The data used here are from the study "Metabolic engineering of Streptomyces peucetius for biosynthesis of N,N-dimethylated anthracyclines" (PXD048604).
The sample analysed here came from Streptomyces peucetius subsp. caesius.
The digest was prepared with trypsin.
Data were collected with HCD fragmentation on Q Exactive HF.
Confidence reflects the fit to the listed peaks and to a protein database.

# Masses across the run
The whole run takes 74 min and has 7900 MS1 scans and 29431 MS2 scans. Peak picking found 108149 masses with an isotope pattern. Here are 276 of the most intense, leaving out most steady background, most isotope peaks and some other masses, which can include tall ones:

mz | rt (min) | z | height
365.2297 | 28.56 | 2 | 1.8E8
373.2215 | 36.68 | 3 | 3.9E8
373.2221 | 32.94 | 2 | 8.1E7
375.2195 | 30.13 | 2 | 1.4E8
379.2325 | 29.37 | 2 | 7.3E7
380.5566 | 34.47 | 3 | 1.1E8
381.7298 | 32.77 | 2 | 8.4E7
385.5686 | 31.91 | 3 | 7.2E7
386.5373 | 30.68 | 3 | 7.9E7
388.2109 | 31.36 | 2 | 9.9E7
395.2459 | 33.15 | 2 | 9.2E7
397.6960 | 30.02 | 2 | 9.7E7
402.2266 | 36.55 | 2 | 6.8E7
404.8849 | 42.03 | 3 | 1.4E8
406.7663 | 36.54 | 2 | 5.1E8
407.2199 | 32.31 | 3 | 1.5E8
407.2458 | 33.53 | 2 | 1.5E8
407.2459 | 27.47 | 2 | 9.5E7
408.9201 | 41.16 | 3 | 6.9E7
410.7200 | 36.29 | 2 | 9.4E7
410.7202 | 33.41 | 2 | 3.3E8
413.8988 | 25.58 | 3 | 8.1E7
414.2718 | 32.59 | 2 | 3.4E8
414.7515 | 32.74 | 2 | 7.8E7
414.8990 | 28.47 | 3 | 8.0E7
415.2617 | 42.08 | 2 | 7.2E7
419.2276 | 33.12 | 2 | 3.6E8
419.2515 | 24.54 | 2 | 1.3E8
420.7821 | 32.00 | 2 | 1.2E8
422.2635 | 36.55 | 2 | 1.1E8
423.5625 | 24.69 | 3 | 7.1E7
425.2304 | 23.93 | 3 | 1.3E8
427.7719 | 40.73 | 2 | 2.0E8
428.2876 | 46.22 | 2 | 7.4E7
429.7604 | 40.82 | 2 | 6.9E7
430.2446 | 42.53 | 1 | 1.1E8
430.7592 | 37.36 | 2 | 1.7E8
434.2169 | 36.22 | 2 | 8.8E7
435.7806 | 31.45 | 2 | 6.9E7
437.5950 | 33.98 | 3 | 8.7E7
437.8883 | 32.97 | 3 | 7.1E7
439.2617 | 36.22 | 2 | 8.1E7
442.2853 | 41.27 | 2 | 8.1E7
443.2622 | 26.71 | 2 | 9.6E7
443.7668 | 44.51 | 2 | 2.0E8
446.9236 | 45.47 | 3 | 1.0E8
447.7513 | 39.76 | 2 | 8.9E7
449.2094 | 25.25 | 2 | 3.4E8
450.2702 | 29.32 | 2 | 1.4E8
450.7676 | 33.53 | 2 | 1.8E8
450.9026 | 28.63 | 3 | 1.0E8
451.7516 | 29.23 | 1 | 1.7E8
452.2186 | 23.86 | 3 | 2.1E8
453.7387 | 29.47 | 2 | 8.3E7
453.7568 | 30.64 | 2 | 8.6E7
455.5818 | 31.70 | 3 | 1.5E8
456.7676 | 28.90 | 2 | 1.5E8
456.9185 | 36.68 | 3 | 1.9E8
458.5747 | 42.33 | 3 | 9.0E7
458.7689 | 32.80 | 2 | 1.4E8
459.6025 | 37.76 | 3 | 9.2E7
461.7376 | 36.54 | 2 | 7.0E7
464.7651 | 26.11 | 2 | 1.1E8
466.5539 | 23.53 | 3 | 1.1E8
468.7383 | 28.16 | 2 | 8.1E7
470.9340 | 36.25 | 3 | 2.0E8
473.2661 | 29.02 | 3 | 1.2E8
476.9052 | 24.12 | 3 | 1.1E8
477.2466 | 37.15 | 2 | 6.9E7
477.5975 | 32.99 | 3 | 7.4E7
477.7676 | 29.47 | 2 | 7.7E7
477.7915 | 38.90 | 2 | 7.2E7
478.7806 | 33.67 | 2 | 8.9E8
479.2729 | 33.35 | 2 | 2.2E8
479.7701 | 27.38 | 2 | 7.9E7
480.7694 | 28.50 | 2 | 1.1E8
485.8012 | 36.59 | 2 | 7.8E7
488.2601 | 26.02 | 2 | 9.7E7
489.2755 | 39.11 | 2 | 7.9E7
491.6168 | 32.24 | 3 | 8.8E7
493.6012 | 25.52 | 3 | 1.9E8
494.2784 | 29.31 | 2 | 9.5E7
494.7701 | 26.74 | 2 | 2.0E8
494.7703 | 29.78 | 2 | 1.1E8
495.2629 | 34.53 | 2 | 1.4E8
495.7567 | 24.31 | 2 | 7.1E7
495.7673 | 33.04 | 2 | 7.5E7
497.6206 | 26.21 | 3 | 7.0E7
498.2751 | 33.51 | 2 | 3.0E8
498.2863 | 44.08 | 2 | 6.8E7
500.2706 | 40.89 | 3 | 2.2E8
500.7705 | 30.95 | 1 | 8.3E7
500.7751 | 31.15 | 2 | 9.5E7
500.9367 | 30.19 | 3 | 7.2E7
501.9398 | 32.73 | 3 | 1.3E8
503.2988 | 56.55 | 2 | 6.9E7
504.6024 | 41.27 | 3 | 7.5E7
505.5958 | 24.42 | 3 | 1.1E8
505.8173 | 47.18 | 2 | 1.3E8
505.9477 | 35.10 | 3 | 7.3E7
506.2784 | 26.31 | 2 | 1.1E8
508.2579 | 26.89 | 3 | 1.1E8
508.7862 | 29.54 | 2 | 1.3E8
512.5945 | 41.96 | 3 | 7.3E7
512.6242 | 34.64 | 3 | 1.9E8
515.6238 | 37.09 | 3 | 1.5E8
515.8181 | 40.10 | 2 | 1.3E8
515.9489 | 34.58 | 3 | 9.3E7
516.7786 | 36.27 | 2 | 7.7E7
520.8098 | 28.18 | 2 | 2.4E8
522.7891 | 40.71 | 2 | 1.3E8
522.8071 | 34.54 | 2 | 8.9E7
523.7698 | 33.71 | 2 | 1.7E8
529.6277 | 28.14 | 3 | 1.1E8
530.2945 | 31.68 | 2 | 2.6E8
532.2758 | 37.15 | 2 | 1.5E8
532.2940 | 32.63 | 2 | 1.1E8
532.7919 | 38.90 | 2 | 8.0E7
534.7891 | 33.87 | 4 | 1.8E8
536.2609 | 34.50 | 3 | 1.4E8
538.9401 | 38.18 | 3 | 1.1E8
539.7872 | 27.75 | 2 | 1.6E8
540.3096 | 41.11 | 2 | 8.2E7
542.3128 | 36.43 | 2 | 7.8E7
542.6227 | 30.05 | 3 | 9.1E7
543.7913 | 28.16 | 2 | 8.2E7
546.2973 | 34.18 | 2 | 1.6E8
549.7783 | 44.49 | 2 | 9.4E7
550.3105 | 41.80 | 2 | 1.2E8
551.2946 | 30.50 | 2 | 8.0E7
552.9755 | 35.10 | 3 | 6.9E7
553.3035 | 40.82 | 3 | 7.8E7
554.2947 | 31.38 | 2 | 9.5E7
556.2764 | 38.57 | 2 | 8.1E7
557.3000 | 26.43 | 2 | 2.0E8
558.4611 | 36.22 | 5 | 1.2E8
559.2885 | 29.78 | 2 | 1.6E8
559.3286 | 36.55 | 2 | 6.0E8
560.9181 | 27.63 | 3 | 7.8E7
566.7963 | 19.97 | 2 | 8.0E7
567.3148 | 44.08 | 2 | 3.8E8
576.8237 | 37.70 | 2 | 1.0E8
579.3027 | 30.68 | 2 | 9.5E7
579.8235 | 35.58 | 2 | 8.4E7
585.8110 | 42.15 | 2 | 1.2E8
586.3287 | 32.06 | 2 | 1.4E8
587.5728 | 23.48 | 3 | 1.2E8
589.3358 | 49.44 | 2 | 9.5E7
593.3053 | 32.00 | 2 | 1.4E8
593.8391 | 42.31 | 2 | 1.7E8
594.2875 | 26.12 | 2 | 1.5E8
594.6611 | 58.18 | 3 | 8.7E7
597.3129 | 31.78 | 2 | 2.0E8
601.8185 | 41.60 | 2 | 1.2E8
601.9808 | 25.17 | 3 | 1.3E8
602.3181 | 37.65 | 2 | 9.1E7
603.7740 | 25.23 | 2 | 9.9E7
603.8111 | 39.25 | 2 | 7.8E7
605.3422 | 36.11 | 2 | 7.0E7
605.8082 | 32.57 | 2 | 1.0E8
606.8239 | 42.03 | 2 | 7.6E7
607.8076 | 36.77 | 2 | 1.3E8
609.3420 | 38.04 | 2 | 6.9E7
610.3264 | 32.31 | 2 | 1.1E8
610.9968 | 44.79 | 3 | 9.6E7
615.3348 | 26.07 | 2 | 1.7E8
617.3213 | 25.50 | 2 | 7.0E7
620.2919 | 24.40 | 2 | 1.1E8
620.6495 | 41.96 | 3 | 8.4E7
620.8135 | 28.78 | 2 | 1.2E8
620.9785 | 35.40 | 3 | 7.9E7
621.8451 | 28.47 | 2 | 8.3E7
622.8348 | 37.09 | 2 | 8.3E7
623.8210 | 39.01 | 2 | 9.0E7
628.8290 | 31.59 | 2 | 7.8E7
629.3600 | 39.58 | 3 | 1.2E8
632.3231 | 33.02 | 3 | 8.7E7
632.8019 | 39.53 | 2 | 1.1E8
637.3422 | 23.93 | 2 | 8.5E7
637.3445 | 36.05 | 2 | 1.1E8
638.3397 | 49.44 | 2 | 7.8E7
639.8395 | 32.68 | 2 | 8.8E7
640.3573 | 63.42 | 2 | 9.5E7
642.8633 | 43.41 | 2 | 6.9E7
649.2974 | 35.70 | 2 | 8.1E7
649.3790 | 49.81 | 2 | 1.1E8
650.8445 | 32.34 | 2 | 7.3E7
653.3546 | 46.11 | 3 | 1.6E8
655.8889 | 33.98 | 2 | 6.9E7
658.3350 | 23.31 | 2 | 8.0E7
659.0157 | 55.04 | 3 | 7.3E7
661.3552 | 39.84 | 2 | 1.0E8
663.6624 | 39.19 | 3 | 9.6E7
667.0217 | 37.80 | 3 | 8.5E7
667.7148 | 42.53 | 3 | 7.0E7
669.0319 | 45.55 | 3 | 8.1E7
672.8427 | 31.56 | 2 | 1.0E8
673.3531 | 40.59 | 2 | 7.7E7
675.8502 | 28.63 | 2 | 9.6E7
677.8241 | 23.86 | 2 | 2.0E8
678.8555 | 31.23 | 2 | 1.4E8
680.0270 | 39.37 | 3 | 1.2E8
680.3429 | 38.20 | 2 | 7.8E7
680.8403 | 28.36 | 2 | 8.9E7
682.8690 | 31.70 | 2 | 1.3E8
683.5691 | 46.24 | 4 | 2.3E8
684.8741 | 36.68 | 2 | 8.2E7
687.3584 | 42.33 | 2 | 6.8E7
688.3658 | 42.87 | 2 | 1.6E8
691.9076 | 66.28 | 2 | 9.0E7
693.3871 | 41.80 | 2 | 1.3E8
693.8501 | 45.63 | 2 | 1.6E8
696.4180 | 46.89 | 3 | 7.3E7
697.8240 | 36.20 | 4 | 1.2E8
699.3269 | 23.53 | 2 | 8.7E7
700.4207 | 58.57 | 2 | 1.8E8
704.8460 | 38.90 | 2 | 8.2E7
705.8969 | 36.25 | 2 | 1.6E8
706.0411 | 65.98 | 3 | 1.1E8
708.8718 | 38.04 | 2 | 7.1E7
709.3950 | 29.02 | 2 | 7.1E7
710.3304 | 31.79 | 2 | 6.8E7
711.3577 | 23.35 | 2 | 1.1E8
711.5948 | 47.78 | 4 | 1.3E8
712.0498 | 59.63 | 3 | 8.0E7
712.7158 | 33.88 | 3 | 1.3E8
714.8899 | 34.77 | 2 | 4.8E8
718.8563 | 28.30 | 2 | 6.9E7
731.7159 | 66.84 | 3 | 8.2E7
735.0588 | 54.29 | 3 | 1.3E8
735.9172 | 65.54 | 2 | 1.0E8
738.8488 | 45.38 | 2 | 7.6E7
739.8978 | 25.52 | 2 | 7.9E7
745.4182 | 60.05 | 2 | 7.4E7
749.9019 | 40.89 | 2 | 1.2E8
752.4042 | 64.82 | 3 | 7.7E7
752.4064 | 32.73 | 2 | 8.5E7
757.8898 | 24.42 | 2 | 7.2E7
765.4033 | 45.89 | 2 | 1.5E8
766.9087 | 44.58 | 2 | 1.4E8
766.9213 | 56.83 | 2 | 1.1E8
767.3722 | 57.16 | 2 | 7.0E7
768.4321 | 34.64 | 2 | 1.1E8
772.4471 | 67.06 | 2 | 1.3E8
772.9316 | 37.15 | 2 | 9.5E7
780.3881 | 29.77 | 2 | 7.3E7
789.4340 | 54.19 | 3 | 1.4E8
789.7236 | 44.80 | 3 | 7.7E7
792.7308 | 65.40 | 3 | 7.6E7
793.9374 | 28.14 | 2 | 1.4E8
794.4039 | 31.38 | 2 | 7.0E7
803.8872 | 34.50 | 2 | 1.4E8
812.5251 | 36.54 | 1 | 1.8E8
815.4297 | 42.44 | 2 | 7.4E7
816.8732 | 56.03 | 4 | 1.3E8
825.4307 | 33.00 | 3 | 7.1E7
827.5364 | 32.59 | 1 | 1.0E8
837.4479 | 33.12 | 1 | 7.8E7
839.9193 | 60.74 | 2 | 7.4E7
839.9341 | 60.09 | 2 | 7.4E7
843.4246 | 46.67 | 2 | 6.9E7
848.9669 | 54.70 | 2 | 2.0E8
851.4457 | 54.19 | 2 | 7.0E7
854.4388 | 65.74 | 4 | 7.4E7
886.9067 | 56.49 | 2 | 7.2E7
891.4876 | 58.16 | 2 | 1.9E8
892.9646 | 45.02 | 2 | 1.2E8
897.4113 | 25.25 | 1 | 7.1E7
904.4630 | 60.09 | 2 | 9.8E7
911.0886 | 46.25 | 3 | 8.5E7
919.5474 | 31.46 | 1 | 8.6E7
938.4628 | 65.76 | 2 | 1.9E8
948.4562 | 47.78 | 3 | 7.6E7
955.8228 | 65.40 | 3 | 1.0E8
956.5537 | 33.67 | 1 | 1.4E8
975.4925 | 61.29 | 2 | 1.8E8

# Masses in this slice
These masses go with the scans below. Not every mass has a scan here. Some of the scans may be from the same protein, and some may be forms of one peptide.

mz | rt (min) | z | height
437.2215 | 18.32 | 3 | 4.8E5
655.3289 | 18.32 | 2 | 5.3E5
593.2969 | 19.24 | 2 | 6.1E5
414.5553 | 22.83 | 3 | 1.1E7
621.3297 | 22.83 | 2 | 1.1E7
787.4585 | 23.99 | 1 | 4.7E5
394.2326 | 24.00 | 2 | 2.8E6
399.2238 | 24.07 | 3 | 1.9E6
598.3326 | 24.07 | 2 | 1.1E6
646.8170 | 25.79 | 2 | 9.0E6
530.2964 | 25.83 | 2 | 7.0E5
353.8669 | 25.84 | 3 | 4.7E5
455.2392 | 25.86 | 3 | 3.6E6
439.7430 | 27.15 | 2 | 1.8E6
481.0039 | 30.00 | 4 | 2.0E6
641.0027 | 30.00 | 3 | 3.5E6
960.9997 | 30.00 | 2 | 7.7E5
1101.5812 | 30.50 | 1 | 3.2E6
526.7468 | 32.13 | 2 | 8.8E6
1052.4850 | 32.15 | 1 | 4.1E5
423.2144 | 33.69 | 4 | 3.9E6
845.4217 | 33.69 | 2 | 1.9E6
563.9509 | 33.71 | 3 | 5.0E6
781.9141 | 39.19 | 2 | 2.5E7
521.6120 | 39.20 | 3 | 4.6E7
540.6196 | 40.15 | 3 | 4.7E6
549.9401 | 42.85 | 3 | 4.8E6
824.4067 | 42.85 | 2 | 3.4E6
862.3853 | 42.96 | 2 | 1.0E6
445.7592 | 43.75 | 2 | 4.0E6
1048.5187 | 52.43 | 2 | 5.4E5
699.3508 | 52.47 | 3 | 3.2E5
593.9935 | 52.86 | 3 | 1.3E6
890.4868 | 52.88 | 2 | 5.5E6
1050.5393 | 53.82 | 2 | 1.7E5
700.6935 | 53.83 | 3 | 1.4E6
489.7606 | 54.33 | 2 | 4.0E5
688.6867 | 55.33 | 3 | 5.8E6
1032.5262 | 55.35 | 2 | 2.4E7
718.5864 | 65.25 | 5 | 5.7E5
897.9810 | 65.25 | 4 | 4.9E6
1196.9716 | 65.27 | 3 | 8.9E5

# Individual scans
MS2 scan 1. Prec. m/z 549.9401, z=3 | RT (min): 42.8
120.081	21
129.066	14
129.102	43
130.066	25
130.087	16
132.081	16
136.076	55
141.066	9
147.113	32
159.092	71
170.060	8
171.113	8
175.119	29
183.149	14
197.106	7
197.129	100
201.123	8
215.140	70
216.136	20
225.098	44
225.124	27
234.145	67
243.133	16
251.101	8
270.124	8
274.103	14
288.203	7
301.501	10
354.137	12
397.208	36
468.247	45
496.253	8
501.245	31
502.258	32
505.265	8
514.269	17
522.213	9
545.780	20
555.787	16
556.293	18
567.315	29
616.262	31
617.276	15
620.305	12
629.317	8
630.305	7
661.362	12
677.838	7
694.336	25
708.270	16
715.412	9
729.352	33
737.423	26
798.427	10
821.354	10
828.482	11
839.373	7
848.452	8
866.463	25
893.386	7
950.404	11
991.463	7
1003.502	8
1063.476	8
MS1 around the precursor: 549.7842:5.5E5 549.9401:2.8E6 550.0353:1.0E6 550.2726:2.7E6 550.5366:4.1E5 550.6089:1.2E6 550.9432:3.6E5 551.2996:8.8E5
First choice: ELEWSHEGIVAYSK (secure, 99%)
From: Cytochrome bc1 complex Rieske iron-sulfur subunit (OGH68_09435, A0ABY6I6T7)
Fragment matches:
  129.102 y1-H2O
  130.087 y1-NH3
  136.076 imm(Y)
  147.113 y1
  159.092 imm(W)
  171.113 int. GI
  215.140 a2
  216.136 y2-H2O
  225.098 int. SH
  225.124 b2-H2O
  234.145 y2
  243.133 b2
  251.101 int. YS
  397.208 y3
  468.247 y4
  502.258 y9++
  545.780 y10++
  567.315 y5
  630.305 y11-NH3++
  694.336 y12-H2O++
  737.423 y7
  848.452 y8-H2O
  866.463 y8
  893.386 b7-H2O
  950.404 b8-H2O
  1063.476 b9-H2O

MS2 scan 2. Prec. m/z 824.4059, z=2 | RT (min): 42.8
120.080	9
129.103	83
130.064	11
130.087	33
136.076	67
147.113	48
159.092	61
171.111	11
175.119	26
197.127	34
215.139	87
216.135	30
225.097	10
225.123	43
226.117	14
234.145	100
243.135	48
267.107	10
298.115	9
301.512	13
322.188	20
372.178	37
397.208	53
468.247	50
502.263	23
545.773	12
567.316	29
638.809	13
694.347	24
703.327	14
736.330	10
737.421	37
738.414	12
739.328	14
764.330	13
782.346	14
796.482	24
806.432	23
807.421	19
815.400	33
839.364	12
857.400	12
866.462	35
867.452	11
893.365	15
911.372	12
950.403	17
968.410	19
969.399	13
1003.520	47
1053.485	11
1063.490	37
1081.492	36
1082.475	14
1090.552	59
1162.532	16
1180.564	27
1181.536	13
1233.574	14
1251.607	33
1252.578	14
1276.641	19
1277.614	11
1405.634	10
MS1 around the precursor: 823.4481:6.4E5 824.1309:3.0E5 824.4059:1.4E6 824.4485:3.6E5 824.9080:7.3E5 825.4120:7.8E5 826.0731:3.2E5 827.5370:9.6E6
Same neutral mass as scan 1, in a different charge state and at about the same time. Shared peaks include that scan's y2, y3, y4, y5, y7, y8, y9++ and y10++.
First choice: ELEWSHEGIVAYSK (secure, 99%)
From: Cytochrome bc1 complex Rieske iron-sulfur subunit (OGH68_09435, A0ABY6I6T7)
Fragment matches:
  129.103 y1-H2O
  130.087 y1-NH3
  136.076 imm(Y)
  147.113 y1
  159.092 imm(W)
  171.111 int. GI
  215.139 a2
  216.135 y2-H2O
  225.097 int. SH
  225.123 b2-H2O
  234.145 y2
  243.135 b2
  267.107 int. HE
  372.178 b3
  397.208 y3
  468.247 y4
  502.263 y9++
  545.773 y10++
  567.316 y5
  737.421 y7
  764.330 b6-H2O
  782.346 b6
  815.400 prec-H2O++
  866.462 y8
  950.403 b8-H2O
  968.410 b8
  1003.520 y9
  1063.490 b9-H2O
  1081.492 b9
  1090.552 y10
  1180.564 b10
  1233.574 b11-H2O
  1251.607 b11
  1276.641 y11

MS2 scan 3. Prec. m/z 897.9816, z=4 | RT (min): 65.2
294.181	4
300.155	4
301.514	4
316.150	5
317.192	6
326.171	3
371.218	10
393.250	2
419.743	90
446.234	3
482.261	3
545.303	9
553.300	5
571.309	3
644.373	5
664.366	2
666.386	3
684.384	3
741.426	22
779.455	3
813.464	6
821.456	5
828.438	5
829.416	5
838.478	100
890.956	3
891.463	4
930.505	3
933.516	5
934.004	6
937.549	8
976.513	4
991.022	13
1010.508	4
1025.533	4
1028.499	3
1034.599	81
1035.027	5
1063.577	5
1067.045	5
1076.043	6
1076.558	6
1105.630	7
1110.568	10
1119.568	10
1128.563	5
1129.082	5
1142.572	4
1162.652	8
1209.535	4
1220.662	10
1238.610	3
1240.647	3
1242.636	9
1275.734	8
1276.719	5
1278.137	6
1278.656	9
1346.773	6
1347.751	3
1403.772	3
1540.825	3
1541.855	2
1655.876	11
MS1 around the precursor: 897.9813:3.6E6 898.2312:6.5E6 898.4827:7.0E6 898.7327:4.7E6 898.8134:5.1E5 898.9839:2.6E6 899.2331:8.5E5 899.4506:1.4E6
First choice: TVLDAALLHEVIAGHDPLDSTSIDAPVPPVVEAAR (secure, 99%)
Fragment matches:
  294.181 int. PVP
  300.155 int. LDA
  316.150 int. LDS
  317.192 y3
  326.171 int. DPL
  371.218 y7++
  393.250 int. VPPV
  419.743 y8++
  446.234 y4
  482.261 b5-H2O
  545.303 y5
  553.300 b6-H2O
  571.309 b6
  644.373 y6
  666.386 b7-H2O
  684.384 b7
  741.426 y7
  779.455 b8-H2O
  821.456 y8-NH3
  828.438 b16++
  838.478 y8
  933.516 b18++
  937.549 y9
  991.022 b19++
  1025.533 b20-H2O++
  1034.599 y10
  1063.577 b10
  1076.043 b21-H2O++
  1105.630 y11
  1119.568 b22-H2O++
  1128.563 b22++
  1162.652 b11
  1220.662 y12
  1242.636 b24++
  1275.734 b12
  1278.137 b25++
  1346.773 b13
  1403.772 b14
  1540.825 b15
  1655.876 b16

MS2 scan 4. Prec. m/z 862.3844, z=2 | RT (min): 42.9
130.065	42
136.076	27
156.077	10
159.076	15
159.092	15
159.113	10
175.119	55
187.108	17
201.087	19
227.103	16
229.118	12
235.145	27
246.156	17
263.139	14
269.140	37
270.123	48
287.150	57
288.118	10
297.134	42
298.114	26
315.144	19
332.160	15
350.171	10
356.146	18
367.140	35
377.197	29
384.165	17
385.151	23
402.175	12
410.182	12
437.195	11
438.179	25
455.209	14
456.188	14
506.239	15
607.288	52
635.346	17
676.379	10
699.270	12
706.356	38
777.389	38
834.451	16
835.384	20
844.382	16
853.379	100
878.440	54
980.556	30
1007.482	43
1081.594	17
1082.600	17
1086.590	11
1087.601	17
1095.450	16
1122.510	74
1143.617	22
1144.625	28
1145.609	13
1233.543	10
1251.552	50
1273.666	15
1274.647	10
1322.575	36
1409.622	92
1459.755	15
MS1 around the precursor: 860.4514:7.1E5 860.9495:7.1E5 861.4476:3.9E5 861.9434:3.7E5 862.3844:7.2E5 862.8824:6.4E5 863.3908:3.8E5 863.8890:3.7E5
First choice: QWSAEDETAVTEAMR (secure, 99%)
Fragment matches:
  159.076 int. SA
  159.092 imm(W)
  175.119 y1
  201.087 int. AE
  287.150 a2
  288.118 int. SAE
  297.134 b2-H2O
  315.144 b2
  377.197 y3
  384.165 b3-H2O
  385.151 b3-NH3
  402.175 b3
  455.209 b4-H2O
  456.188 b4-NH3
  506.239 y4
  607.288 y5
  699.270 b6-H2O
  706.356 y6
  777.389 y7
  853.379 prec-H2O++
  878.440 y8
  1007.482 y9
  1122.510 y10
  1233.543 y11-H2O
  1251.552 y11
  1409.622 y13

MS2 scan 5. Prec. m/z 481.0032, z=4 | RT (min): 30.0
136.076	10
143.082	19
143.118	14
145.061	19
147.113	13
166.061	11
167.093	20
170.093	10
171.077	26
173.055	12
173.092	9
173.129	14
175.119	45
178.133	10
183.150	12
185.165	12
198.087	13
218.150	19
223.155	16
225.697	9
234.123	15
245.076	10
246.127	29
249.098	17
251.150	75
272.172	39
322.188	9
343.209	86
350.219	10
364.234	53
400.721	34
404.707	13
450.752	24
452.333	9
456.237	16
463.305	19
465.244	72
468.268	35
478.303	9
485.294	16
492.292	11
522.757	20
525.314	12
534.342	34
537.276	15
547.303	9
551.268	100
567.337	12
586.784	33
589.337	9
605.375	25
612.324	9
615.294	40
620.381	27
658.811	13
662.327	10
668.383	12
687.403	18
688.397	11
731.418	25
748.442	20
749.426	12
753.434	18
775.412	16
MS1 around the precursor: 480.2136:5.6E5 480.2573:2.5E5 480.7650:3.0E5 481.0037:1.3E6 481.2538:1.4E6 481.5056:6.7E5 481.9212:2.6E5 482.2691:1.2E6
First choice: LHLVAASGAGDEDTVGRPR (secure, 99%)
Fragment matches:
  143.082 int. AA
  145.061 int. SG
  173.055 int. GD
  175.119 y1
  223.155 a2
  245.076 int. DE
  251.150 b2
  272.172 y2
  343.209 y6++
  350.219 int. HLV
  364.234 b3
  400.721 y7++
  456.237 y8-H2O++
  463.305 b4
  465.244 y8++
  468.268 y4-NH3
  485.294 y4
  522.757 y9++
  534.342 b5
  551.268 y10++
  567.337 y5-NH3
  586.784 y11++
  605.375 b6
  615.294 y12++
  658.811 y13++
  668.383 y6-NH3
  731.418 b8-H2O
  749.426 b8

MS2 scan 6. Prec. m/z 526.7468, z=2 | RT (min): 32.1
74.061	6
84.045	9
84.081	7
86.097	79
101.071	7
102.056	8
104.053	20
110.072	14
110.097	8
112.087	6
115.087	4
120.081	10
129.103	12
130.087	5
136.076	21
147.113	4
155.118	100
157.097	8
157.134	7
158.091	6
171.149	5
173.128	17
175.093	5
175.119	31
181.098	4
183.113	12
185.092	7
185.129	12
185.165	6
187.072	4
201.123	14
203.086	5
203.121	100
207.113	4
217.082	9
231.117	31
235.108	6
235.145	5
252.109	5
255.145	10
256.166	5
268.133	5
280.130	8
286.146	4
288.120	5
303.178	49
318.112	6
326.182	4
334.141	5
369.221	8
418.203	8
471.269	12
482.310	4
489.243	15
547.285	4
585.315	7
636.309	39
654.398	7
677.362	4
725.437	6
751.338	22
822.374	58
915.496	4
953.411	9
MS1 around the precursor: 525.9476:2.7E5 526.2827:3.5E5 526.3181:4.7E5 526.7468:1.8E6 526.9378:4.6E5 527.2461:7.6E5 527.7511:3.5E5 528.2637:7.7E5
First choice: VMADFADGAR (secure, 99%)
From: Cytochrome bc1 complex Rieske iron-sulfur subunit (OGH68_09435, A0ABY6I6T7)
Fragment matches:
  104.053 imm(M)
  112.087 imm(R-NH3)
  120.081 imm(F)
  158.091 y1-NH3
  175.119 y1
  187.072 int. AD
  203.086 int. MA
  203.121 a2
  231.117 b2
  303.178 y3
  318.112 int. MAD
  334.141 int. ADF
  418.203 y4
  489.243 y5
  636.309 y6
  751.338 y7
  822.374 y8
  953.411 y9

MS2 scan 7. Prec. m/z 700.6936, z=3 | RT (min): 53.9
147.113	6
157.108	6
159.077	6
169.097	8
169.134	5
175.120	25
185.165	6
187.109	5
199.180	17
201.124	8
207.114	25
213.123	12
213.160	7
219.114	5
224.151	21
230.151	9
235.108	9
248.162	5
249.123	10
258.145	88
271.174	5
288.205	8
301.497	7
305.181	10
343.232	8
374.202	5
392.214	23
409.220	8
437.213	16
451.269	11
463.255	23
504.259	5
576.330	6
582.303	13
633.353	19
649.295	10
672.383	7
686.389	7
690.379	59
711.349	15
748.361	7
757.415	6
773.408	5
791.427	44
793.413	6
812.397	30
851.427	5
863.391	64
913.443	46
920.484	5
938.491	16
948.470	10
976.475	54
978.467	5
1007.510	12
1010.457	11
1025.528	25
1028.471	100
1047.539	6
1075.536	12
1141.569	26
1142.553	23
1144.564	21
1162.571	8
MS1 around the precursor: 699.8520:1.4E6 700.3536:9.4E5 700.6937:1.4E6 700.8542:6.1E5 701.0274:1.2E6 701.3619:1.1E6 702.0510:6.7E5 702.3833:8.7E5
First choice: LADHPDVDLVSFTGGLASGTK (secure, 99%)
Fragment matches:
  147.113 y1
  159.077 int. TG
  169.097 int. VS-H2O
  185.165 int. LV-CO
  187.109 int. VS
  207.114 int. SF-CO
  213.160 int. LV
  219.114 b4++
  230.151 y2-H2O
  235.108 int. SF
  248.162 y2
  249.123 int. FT
  305.181 y3
  374.202 y4-H2O
  392.214 y4
  409.220 a4
  437.213 b4
  463.255 y5
  504.259 y11-H2O++
  576.330 y6
  633.353 y7
  649.295 b6
  690.379 y8
  748.361 b7
  773.408 y9-H2O
  791.427 y9
  863.391 b8
  920.484 y10-H2O
  938.491 y10
  976.475 b9
  1007.510 y11-H2O
  1025.528 y11
  1075.536 b10
  1144.564 b11-H2O
  1162.571 b11
Probable second peptide in the scan: SGLIDTTEMYLR, 2+, precursor 699.85. Ions: y1 175.120, b3 258.145, y2 288.205, y3 451.269, y4 582.303, y5 711.349, y6 812.397, y7 913.443, y8 1028.471

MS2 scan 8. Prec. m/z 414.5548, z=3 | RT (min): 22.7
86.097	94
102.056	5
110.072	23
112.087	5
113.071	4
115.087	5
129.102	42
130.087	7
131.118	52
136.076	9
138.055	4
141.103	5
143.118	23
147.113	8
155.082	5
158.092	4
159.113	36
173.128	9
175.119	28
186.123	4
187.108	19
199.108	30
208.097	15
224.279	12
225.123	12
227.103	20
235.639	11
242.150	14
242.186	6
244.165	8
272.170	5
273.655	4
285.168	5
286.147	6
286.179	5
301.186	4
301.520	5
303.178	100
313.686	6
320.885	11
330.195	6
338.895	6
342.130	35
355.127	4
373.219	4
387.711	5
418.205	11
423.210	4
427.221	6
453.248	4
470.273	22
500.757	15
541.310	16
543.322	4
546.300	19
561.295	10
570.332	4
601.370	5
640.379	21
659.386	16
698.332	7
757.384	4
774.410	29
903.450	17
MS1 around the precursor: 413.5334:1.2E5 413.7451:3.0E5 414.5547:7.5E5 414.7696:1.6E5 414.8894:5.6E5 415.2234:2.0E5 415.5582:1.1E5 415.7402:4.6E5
First choice: LQPEDIKDQR (secure, 99%)
From: Cytochrome bc1 complex Rieske iron-sulfur subunit (OGH68_09435, A0ABY6I6T7)
Fragment matches:
  86.097 imm(L/I)
  102.056 imm(E)
  112.087 imm(R-NH3)
  158.092 y1-NH3
  175.119 y1
  199.108 int. PE-CO
  225.123 b2-NH3
  227.103 int. PE
  242.150 b2
  242.186 int. IK
  273.655 y4++
  285.168 y2-H2O
  303.178 y2
  330.195 y5++
  342.130 int. PED
  387.711 y6++
  418.205 y3
  500.757 y8++
  546.300 y4
  659.386 y5
  698.332 int. PEDIKD
  757.384 y6-NH3
  774.410 y6
  903.450 y7

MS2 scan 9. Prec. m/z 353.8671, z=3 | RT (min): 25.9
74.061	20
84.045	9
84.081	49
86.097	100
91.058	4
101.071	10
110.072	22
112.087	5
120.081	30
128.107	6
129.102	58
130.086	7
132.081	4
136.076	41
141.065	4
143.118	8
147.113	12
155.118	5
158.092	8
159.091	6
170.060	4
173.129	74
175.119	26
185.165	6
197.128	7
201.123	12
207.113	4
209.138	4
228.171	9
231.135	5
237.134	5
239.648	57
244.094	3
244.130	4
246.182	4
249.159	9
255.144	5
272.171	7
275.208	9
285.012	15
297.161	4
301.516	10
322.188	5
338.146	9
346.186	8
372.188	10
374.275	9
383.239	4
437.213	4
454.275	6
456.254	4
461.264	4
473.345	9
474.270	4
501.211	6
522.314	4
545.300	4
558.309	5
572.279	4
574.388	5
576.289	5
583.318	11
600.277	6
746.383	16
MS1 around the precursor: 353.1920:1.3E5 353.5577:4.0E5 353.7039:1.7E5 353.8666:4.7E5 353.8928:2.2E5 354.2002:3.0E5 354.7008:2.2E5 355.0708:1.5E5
First choice: TVIYEAHVK (probable, 95%)
From: Glycogen debranching protein GlgX (glgX, A0ABY6IGZ3)
Fragment matches:
  74.061 y1++
  84.045 imm(E-H2O)
  84.081 imm(K-NH3)
  86.097 imm(L/I)
  110.072 imm(H)
  129.102 y1-H2O
  130.086 y1-NH3
  136.076 imm(Y)
  147.113 y1
  173.129 a2
  201.123 b2
  228.171 y2-H2O
  246.182 y2
  338.146 int. EAH
  383.239 y3
  437.213 int. EAHV
  454.275 y4
  501.211 int. YEAH
  583.318 y5
  746.383 y6

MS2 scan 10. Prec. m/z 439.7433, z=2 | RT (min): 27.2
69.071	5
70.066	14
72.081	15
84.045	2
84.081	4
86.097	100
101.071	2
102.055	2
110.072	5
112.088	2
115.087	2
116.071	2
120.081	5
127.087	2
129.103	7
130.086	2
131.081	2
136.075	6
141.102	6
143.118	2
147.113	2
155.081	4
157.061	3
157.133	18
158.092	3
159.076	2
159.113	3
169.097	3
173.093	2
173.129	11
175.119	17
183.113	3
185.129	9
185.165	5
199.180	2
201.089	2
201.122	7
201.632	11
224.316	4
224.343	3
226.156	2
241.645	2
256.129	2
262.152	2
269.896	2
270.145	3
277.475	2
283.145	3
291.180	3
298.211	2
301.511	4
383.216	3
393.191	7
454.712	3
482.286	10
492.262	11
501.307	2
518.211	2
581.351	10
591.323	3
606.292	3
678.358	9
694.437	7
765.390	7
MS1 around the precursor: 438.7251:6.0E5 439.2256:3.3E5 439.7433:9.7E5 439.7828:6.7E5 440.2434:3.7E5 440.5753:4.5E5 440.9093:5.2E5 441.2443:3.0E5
First choice: ISSVVMSR (secure, 99%)
Fragment matches:
  72.081 imm(V)
  86.097 imm(L/I)
  112.088 imm(R-NH3)
  158.092 y1-NH3
  173.129 a2
  175.119 y1
  183.113 b2-H2O
  201.122 b2
  262.152 y2
  270.145 b3-H2O
  393.191 y3
  492.262 y4
  591.323 y5
  678.358 y6
  765.390 y7

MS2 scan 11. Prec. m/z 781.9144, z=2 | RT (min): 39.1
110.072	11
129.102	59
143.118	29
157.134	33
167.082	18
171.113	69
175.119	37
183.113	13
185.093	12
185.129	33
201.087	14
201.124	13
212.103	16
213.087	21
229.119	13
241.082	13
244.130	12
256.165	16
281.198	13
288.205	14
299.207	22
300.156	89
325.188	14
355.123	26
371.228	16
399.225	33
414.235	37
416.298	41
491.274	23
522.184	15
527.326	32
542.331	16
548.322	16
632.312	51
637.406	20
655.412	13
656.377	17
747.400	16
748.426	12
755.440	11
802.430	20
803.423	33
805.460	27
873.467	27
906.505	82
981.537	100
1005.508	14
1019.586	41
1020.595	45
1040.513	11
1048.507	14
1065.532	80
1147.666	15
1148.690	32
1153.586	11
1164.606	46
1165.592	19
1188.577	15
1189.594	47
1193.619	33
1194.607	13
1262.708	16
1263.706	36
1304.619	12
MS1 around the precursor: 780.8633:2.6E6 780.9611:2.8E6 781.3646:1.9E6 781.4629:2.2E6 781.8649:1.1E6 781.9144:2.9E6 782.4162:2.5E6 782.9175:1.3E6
First choice: VAEVVGNFDTDLRK (probable, 90%)
Fragment matches:
  129.102 y1-H2O
  143.118 a2
  171.113 b2
  256.165 int. VVG
  300.156 b3
  371.228 a4
  399.225 b4
  416.298 y3
  747.400 y6
  1048.507 y9-NH3
  1065.532 y9
  1164.606 y10

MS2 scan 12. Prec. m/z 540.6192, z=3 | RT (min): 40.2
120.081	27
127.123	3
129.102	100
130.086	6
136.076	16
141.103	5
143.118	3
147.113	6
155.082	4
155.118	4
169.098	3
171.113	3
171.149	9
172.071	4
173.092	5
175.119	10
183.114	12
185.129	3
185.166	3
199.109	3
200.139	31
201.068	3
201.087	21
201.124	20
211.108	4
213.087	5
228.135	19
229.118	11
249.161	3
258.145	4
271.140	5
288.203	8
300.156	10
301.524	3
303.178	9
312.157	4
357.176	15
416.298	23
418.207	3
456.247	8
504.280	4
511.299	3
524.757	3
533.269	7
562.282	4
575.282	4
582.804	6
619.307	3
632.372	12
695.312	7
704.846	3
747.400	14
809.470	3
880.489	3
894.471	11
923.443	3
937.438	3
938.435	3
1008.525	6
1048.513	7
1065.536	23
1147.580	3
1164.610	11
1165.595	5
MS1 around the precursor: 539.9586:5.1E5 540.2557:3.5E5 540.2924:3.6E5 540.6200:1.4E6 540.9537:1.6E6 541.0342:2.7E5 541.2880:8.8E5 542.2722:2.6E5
Compared with scan 11, the neutral mass is about 57.02 Da heavier. The peaks in common include that scan's y3, y6, y9 and y10. Moved by the same mass: that scan's b2 to 228.135, b3 to 357.176, b4 to 456.247.
First choice: [Carbamidomethyl]-VAEVVGNFDTDLRK (favoured, 70%)
Fragment matches:
  120.081 imm(F)
  129.102 a1
  130.086 y1-NH3
  147.113 y1
  172.071 int. GN
  173.092 int. AE-CO
  200.139 a2
  201.087 int. AE
  201.124 int. EV-CO
  211.108 int. EV-H2O
  228.135 b2
  229.118 int. EV
  271.140 int. VGN
  300.156 int. AEV
  357.176 b3
  416.298 y3
  418.207 int. VGNF
  456.247 b4
  524.757 y9-NH3++
  533.269 y9++
  582.804 y10++
  632.372 y5
  747.400 y6
  894.471 y7
  1008.525 y8
  1048.513 y9-NH3
  1065.536 y9
  1147.580 y10-NH3
  1164.610 y10

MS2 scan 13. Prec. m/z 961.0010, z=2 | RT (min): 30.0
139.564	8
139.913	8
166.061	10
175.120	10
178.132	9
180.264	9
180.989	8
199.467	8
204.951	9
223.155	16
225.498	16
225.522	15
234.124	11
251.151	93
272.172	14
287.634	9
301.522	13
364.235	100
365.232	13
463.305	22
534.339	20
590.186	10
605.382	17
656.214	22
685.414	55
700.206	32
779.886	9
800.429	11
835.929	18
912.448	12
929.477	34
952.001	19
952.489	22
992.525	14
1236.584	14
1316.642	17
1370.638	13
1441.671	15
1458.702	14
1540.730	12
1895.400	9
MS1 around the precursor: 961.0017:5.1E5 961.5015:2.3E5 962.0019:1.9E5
The same neutral mass as scan 5, at another charge and at about the same time. Shared peaks include scan 5's b2, b3, b4, b5, b6, y1 and y2.
First choice: LHLVAASGAGDEDTVGRPR (secure, 99%)
Fragment matches:
  175.120 y1
  223.155 a2
  251.151 b2
  272.172 y2
  364.235 b3
  463.305 b4
  534.339 b5
  605.382 b6
  685.414 y6
  800.429 y7
  835.929 y17++
  912.448 y8-NH3
  929.477 y8
  952.001 prec-H2O++
  952.489 prec-NH3++
  992.525 b11
  1236.584 b13
  1316.642 y13
  1370.638 y14-NH3
  1441.671 y15-NH3
  1458.702 y15
  1540.730 y16-NH3

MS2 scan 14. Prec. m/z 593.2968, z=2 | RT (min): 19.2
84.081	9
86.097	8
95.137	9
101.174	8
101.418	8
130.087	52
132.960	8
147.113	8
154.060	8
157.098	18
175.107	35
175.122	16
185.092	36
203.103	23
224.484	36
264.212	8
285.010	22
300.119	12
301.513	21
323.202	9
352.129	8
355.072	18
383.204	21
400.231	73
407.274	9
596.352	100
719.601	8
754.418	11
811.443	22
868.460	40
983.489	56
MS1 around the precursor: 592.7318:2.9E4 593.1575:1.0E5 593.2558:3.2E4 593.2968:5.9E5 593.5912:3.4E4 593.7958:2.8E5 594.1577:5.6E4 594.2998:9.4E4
First choice: TTDGGGTPVPQR (secure, 99%)
Fragment matches:
  175.107 a2
  175.122 y1
  185.092 b2-H2O
  203.103 b2
  300.119 b3-H2O
  383.204 y3-NH3
  400.231 y3
  596.352 y5
  754.418 y7
  811.443 y8
  868.460 y9
  983.489 y10

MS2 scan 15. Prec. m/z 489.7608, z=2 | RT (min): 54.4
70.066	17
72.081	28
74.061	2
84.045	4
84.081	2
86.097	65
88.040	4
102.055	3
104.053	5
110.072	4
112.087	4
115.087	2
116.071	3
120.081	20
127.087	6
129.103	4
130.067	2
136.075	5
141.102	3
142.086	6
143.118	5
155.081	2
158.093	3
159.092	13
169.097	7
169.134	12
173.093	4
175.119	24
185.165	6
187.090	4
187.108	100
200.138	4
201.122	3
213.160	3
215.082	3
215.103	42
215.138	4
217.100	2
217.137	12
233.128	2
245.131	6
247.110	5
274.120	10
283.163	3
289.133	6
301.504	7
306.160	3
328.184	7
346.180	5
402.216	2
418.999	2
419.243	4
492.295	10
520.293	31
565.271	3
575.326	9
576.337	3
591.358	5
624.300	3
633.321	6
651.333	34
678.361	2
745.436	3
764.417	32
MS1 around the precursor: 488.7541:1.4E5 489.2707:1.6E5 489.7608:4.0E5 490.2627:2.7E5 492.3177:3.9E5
First choice: DVLMTLMR (secure, 99%)
From: ATP/GTP-binding protein (OGH68_12055, A0ABY6I8G7)
Fragment matches:
  72.081 imm(V)
  74.061 imm(T)
  86.097 imm(L/I)
  88.040 a1
  104.053 imm(M)
  112.087 imm(R-NH3)
  158.093 y1-NH3
  175.119 y1
  185.165 int. VL-CO
  187.108 a2
  213.160 int. VL
  215.103 b2
  215.138 int. TL
  217.137 int. LM-CO
  245.131 int. LM
  289.133 y2-NH3
  306.160 y2
  328.184 b3
  346.180 int. LMT
  402.216 y3-NH3
  419.243 y3
  520.293 y4
  633.321 y5-H2O
  651.333 y5
  764.417 y6

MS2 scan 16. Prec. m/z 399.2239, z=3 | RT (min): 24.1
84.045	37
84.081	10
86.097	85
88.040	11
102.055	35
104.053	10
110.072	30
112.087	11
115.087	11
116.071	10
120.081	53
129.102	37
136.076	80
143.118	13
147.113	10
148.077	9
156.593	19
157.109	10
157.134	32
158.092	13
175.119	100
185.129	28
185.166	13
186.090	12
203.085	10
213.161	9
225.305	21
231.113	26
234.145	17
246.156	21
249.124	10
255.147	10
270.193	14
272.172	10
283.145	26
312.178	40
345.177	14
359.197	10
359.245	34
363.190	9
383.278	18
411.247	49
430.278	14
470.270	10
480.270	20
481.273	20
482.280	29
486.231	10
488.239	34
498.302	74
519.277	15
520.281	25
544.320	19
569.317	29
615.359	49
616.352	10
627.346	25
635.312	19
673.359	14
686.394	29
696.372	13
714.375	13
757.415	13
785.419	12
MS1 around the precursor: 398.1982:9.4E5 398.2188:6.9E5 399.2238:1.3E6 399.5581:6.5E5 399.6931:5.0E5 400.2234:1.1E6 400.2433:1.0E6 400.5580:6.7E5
First choice: RLLDESAVHR (secure, 99%)
Fragment matches:
  84.045 imm(E-H2O)
  86.097 imm(L/I)
  88.040 imm(D)
  102.055 imm(E)
  110.072 imm(H)
  112.087 imm(R-NH3)
  156.593 y2++
  157.109 y1-H2O
  158.092 y1-NH3
  175.119 y1
  270.193 b2
  312.178 y2
  383.278 b3
  411.247 y3
  481.273 b4-NH3
  482.280 y4
  498.302 b4
  520.281 y9++
  569.317 y5
  627.346 b5
  696.372 b6-H2O
  714.375 b6
  785.419 b7

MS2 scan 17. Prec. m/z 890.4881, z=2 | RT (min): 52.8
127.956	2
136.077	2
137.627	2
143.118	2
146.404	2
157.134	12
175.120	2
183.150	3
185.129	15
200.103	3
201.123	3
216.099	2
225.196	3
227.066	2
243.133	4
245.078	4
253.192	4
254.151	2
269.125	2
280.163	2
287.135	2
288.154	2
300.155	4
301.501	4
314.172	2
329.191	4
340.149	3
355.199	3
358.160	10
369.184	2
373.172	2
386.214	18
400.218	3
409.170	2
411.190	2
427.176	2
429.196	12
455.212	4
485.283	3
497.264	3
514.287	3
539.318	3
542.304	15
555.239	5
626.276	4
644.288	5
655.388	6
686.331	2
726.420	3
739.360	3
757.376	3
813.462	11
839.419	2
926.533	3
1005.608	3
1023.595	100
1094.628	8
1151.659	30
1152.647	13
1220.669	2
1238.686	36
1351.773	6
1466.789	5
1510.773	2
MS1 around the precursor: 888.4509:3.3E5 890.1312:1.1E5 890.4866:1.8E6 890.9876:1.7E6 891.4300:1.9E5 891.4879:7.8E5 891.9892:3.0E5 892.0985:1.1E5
First choice: ALEDLSGAPISAIGVGPGR (secure, 99%)
Fragment matches:
  157.134 a2
  175.120 y1
  185.129 b2
  201.123 int. LS
  216.099 int. SGA
  227.066 int. ED-H2O
  243.133 int. LE
  245.078 int. ED
  254.151 int. VGP
  314.172 b3
  329.191 y3
  340.149 int. LED-H2O
  358.160 int. LED
  369.184 y4-NH3
  373.172 int. DLSG
  386.214 y4
  411.190 b4-H2O
  429.196 b4
  485.283 y5
  539.318 int. PISAIG
  542.304 y6
  655.388 y7
  686.331 b7
  726.420 y8
  739.360 b8-H2O
  757.376 b8
  813.462 y9
  926.533 y10
  1023.595 y11
  1094.628 y12
  1151.659 y13
  1220.669 b13-H2O
  1238.686 b13
  1351.773 y15
  1466.789 y16

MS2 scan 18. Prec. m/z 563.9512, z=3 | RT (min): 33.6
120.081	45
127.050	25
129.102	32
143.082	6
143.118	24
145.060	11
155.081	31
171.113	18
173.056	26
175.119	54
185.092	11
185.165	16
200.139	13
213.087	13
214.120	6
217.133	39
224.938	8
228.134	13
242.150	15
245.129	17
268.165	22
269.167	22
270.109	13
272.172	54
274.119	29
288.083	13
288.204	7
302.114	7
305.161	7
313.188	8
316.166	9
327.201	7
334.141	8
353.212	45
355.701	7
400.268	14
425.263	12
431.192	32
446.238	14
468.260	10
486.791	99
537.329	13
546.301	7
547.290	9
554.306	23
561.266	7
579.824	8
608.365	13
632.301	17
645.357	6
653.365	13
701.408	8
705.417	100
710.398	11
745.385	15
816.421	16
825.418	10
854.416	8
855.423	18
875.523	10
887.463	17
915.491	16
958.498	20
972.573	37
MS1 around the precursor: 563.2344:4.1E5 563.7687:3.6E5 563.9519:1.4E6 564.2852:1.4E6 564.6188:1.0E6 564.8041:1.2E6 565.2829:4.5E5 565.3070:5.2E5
First choice: GDDPFADPGLPAHKPR (secure, 99%)
From: Cytochrome bc1 complex Rieske iron-sulfur subunit (OGH68_09435, A0ABY6I6T7)
Fragment matches:
  120.081 imm(F)
  143.118 int. GL-CO
  145.060 a2
  155.081 int. PG
  171.113 int. GL
  173.056 b2
  175.119 y1
  185.092 int. DP-CO
  213.087 int. DP
  217.133 int. PF-CO
  245.129 int. PF
  268.165 int. PGL
  269.167 y4++
  270.109 int. DPG
  272.172 y2
  288.083 b3
  316.166 int. PFA
  334.141 int. FAD
  353.212 y6++
  400.268 y3
  431.192 int. DPFA
  468.260 y13+++
  486.791 y9++
  537.329 y4
  579.824 y11++
  608.365 y5
  705.417 y6
  875.523 y8
  972.573 y9

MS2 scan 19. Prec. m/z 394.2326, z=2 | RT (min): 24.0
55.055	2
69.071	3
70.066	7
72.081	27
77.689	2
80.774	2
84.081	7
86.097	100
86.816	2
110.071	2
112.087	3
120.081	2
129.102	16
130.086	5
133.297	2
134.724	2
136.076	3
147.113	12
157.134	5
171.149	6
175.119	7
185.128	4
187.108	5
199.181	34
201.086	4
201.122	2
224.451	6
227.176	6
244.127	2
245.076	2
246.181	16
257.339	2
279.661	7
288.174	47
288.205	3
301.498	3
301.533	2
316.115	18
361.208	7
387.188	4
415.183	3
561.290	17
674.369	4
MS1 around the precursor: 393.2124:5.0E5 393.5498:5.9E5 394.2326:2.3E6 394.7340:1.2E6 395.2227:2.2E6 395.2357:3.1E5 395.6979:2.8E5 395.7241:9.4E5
First choice: IIAEDVK (secure, 98%)
Fragment matches:
  72.081 imm(V)
  84.081 imm(K-NH3)
  86.097 imm(L/I)
  129.102 y1-H2O
  130.086 y1-NH3
  147.113 y1
  157.134 int. IA-CO
  185.128 int. IA
  199.181 a2
  201.086 int. AE
  227.176 b2
  245.076 int. ED
  246.181 y2
  316.115 int. AED
  361.208 y3
  415.183 int. AEDV
  561.290 y5
  674.369 y6

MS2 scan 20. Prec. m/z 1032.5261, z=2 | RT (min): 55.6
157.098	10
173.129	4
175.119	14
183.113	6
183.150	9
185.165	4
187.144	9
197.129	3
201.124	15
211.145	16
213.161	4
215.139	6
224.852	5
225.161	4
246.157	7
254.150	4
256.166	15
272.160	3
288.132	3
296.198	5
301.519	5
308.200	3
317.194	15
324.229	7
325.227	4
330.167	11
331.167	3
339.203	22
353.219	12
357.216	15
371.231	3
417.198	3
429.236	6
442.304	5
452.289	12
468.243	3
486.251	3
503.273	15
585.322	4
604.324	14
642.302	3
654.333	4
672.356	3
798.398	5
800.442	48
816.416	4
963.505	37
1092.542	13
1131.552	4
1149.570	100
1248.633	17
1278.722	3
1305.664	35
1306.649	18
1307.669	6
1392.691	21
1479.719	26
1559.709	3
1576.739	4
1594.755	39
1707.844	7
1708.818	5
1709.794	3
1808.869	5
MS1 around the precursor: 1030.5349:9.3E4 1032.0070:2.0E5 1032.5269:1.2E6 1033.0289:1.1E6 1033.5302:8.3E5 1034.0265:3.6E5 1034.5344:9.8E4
First choice: GVVTLDSSGVGEYPVTWAAR (secure, 99%)
Fragment matches:
  157.098 b2
  173.129 int. VT-CO
  175.119 y1
  183.113 int. VT-H2O
  187.144 int. TL-CO
  197.129 int. PV
  201.124 int. VT
  215.139 int. TL
  246.157 y2
  256.166 b3
  317.194 y3
  330.167 int. TLD
  339.203 b4-H2O
  357.216 b4
  417.198 int. TLDS
  429.236 int. VTLD
  452.289 b5-H2O
  486.251 y4-NH3
  503.273 y4
  585.322 b6
  604.324 y5
  672.356 b7
  798.398 b9-H2O
  800.442 y7
  816.416 b9
  963.505 y8
  1092.542 y9
  1131.552 y10-H2O
  1149.570 y10
  1248.633 y11
  1305.664 y12
  1392.691 y13
  1479.719 y14
  1576.739 y15-H2O
  1594.755 y15
  1707.844 y16
  1808.869 y17

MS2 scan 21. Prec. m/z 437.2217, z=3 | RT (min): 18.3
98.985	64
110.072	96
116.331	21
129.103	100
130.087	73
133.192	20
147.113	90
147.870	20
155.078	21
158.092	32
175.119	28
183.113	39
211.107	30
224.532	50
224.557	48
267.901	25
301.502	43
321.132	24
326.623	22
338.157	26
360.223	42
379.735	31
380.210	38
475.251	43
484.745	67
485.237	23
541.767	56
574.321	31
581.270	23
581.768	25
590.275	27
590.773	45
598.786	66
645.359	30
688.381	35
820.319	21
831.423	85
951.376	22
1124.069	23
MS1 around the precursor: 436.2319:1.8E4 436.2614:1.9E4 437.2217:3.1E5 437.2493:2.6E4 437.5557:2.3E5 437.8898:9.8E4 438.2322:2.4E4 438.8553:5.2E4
First choice: INGGHGEAVDNVK (secure, 99%)
Fragment matches:
  110.072 imm(H)
  129.103 y1-H2O
  130.087 y1-NH3
  147.113 y1
  211.107 b2-NH3
  360.223 y3
  475.251 y4
  484.745 y9++
  541.767 y11++
  574.321 y5
  590.275 y12-NH3++
  598.786 y12++
  645.359 y6
  831.423 y8

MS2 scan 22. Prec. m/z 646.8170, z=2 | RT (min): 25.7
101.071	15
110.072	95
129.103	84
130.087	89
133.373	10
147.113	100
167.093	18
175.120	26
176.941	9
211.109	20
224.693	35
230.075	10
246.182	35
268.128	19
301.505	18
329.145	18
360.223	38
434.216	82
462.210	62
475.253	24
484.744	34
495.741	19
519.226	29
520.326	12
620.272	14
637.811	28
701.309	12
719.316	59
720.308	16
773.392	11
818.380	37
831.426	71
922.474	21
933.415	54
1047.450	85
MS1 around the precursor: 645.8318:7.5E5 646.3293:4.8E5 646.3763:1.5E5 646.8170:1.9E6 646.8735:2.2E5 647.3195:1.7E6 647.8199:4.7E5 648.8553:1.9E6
Compared with scan 21, the neutral mass is about 17.02 Da lighter. Recurring here: scan 21's y1, y3, y4, y8 and y9++.
First choice: IN[Ammonia-loss]GGHGEAVDNVK (favoured, 75%)
Fragment matches:
  110.072 imm(H)
  129.103 y1-H2O
  130.087 y1-NH3
  147.113 y1
  211.109 b2
  230.075 int. DN
  246.182 y2
  268.128 b3
  329.145 int. VDN
  360.223 y3
  434.216 a5
  462.210 b5
  475.253 y4
  484.744 y9++
  519.226 b6
  637.811 prec-H2O++
  701.309 b8-H2O
  719.316 b8
  818.380 b9
  831.426 y8
  933.415 b10
  1047.450 b11

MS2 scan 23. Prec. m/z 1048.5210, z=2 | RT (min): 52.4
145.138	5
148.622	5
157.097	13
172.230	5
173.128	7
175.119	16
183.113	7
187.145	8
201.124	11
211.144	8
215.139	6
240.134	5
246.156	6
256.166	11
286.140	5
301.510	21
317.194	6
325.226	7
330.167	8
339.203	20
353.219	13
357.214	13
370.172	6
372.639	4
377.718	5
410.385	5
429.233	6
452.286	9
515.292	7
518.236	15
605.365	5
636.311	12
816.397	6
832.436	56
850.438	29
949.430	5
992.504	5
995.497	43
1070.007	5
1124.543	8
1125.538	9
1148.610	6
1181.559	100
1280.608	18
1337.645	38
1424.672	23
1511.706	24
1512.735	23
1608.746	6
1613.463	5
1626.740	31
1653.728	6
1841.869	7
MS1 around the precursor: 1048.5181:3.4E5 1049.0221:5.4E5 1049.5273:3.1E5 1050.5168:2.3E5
Against scan 20, this peptide measures about 31.99 Da heavier. Recurring here: that scan's b2, b3, b4, y1, y2 and y3. Moved by the same mass: that scan's y5 to 636.311, y7 to 832.436, y8 to 995.497, y9 to 1124.543, y10 to 1181.559.
First choice: GVVTLDSSGVGEYPVTW[Dioxidation]AAR (probable, 90%)
Fragment matches:
  157.097 b2
  173.128 int. VT-CO
  175.119 y1
  183.113 int. VT-H2O
  187.145 int. TL-CO
  201.124 int. VT
  215.139 int. TL
  246.156 y2
  256.166 b3
  286.140 int. VGE
  317.194 y3
  330.167 int. TLD
  339.203 b4-H2O
  357.214 b4
  429.233 int. VTLD
  452.286 b5-H2O
  518.236 y4-NH3
  636.311 y5
  832.436 y7
  995.497 y8
  1124.543 y9
  1125.538 y9 M+1
  1181.559 y10
  1337.645 y12
  1424.672 y13
  1511.706 y14
  1608.746 y15-H2O
  1626.740 y15

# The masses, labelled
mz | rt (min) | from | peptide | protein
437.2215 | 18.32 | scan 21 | INGGHGEAVDNVK | -
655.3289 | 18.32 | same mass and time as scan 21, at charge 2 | INGGHGEAVDNVK | -
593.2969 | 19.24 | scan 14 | TTDGGGTPVPQR | -
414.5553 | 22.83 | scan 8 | LQPEDIKDQR | Cytochrome bc1 complex Rieske iron-sulfur subunit (A0ABY6I6T7)
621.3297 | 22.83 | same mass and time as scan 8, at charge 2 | LQPEDIKDQR | Cytochrome bc1 complex Rieske iron-sulfur subunit (A0ABY6I6T7)
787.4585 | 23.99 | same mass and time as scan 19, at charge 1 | IIAEDVK | -
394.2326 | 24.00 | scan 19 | IIAEDVK | -
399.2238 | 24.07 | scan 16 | RLLDESAVHR | -
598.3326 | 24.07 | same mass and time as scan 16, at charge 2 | RLLDESAVHR | -
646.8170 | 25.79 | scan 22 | IN[Ammonia-loss]GGHGEAVDNVK (uncertain) | -
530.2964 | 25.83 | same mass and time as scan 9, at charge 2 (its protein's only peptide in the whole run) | TVIYEAHVK | glgX (rests on one peptide)
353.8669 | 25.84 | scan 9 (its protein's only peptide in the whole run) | TVIYEAHVK | glgX (rests on one peptide)
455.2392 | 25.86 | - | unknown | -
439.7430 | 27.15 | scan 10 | ISSVVMSR | -
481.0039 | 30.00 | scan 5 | LHLVAASGAGDEDTVGRPR | -
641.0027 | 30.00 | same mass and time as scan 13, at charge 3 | LHLVAASGAGDEDTVGRPR | -
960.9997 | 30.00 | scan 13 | LHLVAASGAGDEDTVGRPR | -
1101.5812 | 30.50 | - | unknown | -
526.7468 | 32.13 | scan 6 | VMADFADGAR | Cytochrome bc1 complex Rieske iron-sulfur subunit (A0ABY6I6T7)
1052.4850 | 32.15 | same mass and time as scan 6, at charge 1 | VMADFADGAR | Cytochrome bc1 complex Rieske iron-sulfur subunit (A0ABY6I6T7)
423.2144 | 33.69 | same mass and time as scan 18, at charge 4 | GDDPFADPGLPAHKPR | Cytochrome bc1 complex Rieske iron-sulfur subunit (A0ABY6I6T7)
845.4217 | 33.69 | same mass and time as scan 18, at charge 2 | GDDPFADPGLPAHKPR | Cytochrome bc1 complex Rieske iron-sulfur subunit (A0ABY6I6T7)
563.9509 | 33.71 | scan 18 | GDDPFADPGLPAHKPR | Cytochrome bc1 complex Rieske iron-sulfur subunit (A0ABY6I6T7)
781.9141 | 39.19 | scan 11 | VAEVVGNFDTDLRK | -
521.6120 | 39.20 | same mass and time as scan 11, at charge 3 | VAEVVGNFDTDLRK | -
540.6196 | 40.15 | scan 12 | [Carbamidomethyl]-VAEVVGNFDTDLRK (uncertain) | -
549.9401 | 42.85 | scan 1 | ELEWSHEGIVAYSK | Cytochrome bc1 complex Rieske iron-sulfur subunit (A0ABY6I6T7)
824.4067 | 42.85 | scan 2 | ELEWSHEGIVAYSK | Cytochrome bc1 complex Rieske iron-sulfur subunit (A0ABY6I6T7)
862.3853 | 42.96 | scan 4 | QWSAEDETAVTEAMR | -
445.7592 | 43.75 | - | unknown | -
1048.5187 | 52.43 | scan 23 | GVVTLDSSGVGEYPVTW[Dioxidation]AAR | -
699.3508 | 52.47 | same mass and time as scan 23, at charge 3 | GVVTLDSSGVGEYPVTW[Dioxidation]AAR | -
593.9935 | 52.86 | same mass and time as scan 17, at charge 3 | ALEDLSGAPISAIGVGPGR | -
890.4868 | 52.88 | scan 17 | ALEDLSGAPISAIGVGPGR | -
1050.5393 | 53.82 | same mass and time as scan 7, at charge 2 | LADHPDVDLVSFTGGLASGTK | -
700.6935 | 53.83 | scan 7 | LADHPDVDLVSFTGGLASGTK | -
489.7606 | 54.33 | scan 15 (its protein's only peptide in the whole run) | DVLMTLMR | ATP/GTP-binding protein (A0ABY6I8G7) (rests on one peptide)
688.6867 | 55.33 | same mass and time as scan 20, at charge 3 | GVVTLDSSGVGEYPVTWAAR | -
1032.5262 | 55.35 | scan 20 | GVVTLDSSGVGEYPVTWAAR | -
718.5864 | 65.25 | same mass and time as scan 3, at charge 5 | TVLDAALLHEVIAGHDPLDSTSIDAPVPPVVEAAR | -
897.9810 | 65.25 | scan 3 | TVLDAALLHEVIAGHDPLDSTSIDAPVPPVVEAAR | -
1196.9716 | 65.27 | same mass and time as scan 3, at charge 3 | TVLDAALLHEVIAGHDPLDSTSIDAPVPPVVEAAR | -

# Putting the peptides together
- Scans 1, 2, 6, 8 and 18: 4 peptides of Cytochrome bc1 complex Rieske iron-sulfur subunit (OGH68_09435, A0ABY6I6T7). These scans cover residues 33-48, 151-160 and 259-282 of its 358 residues.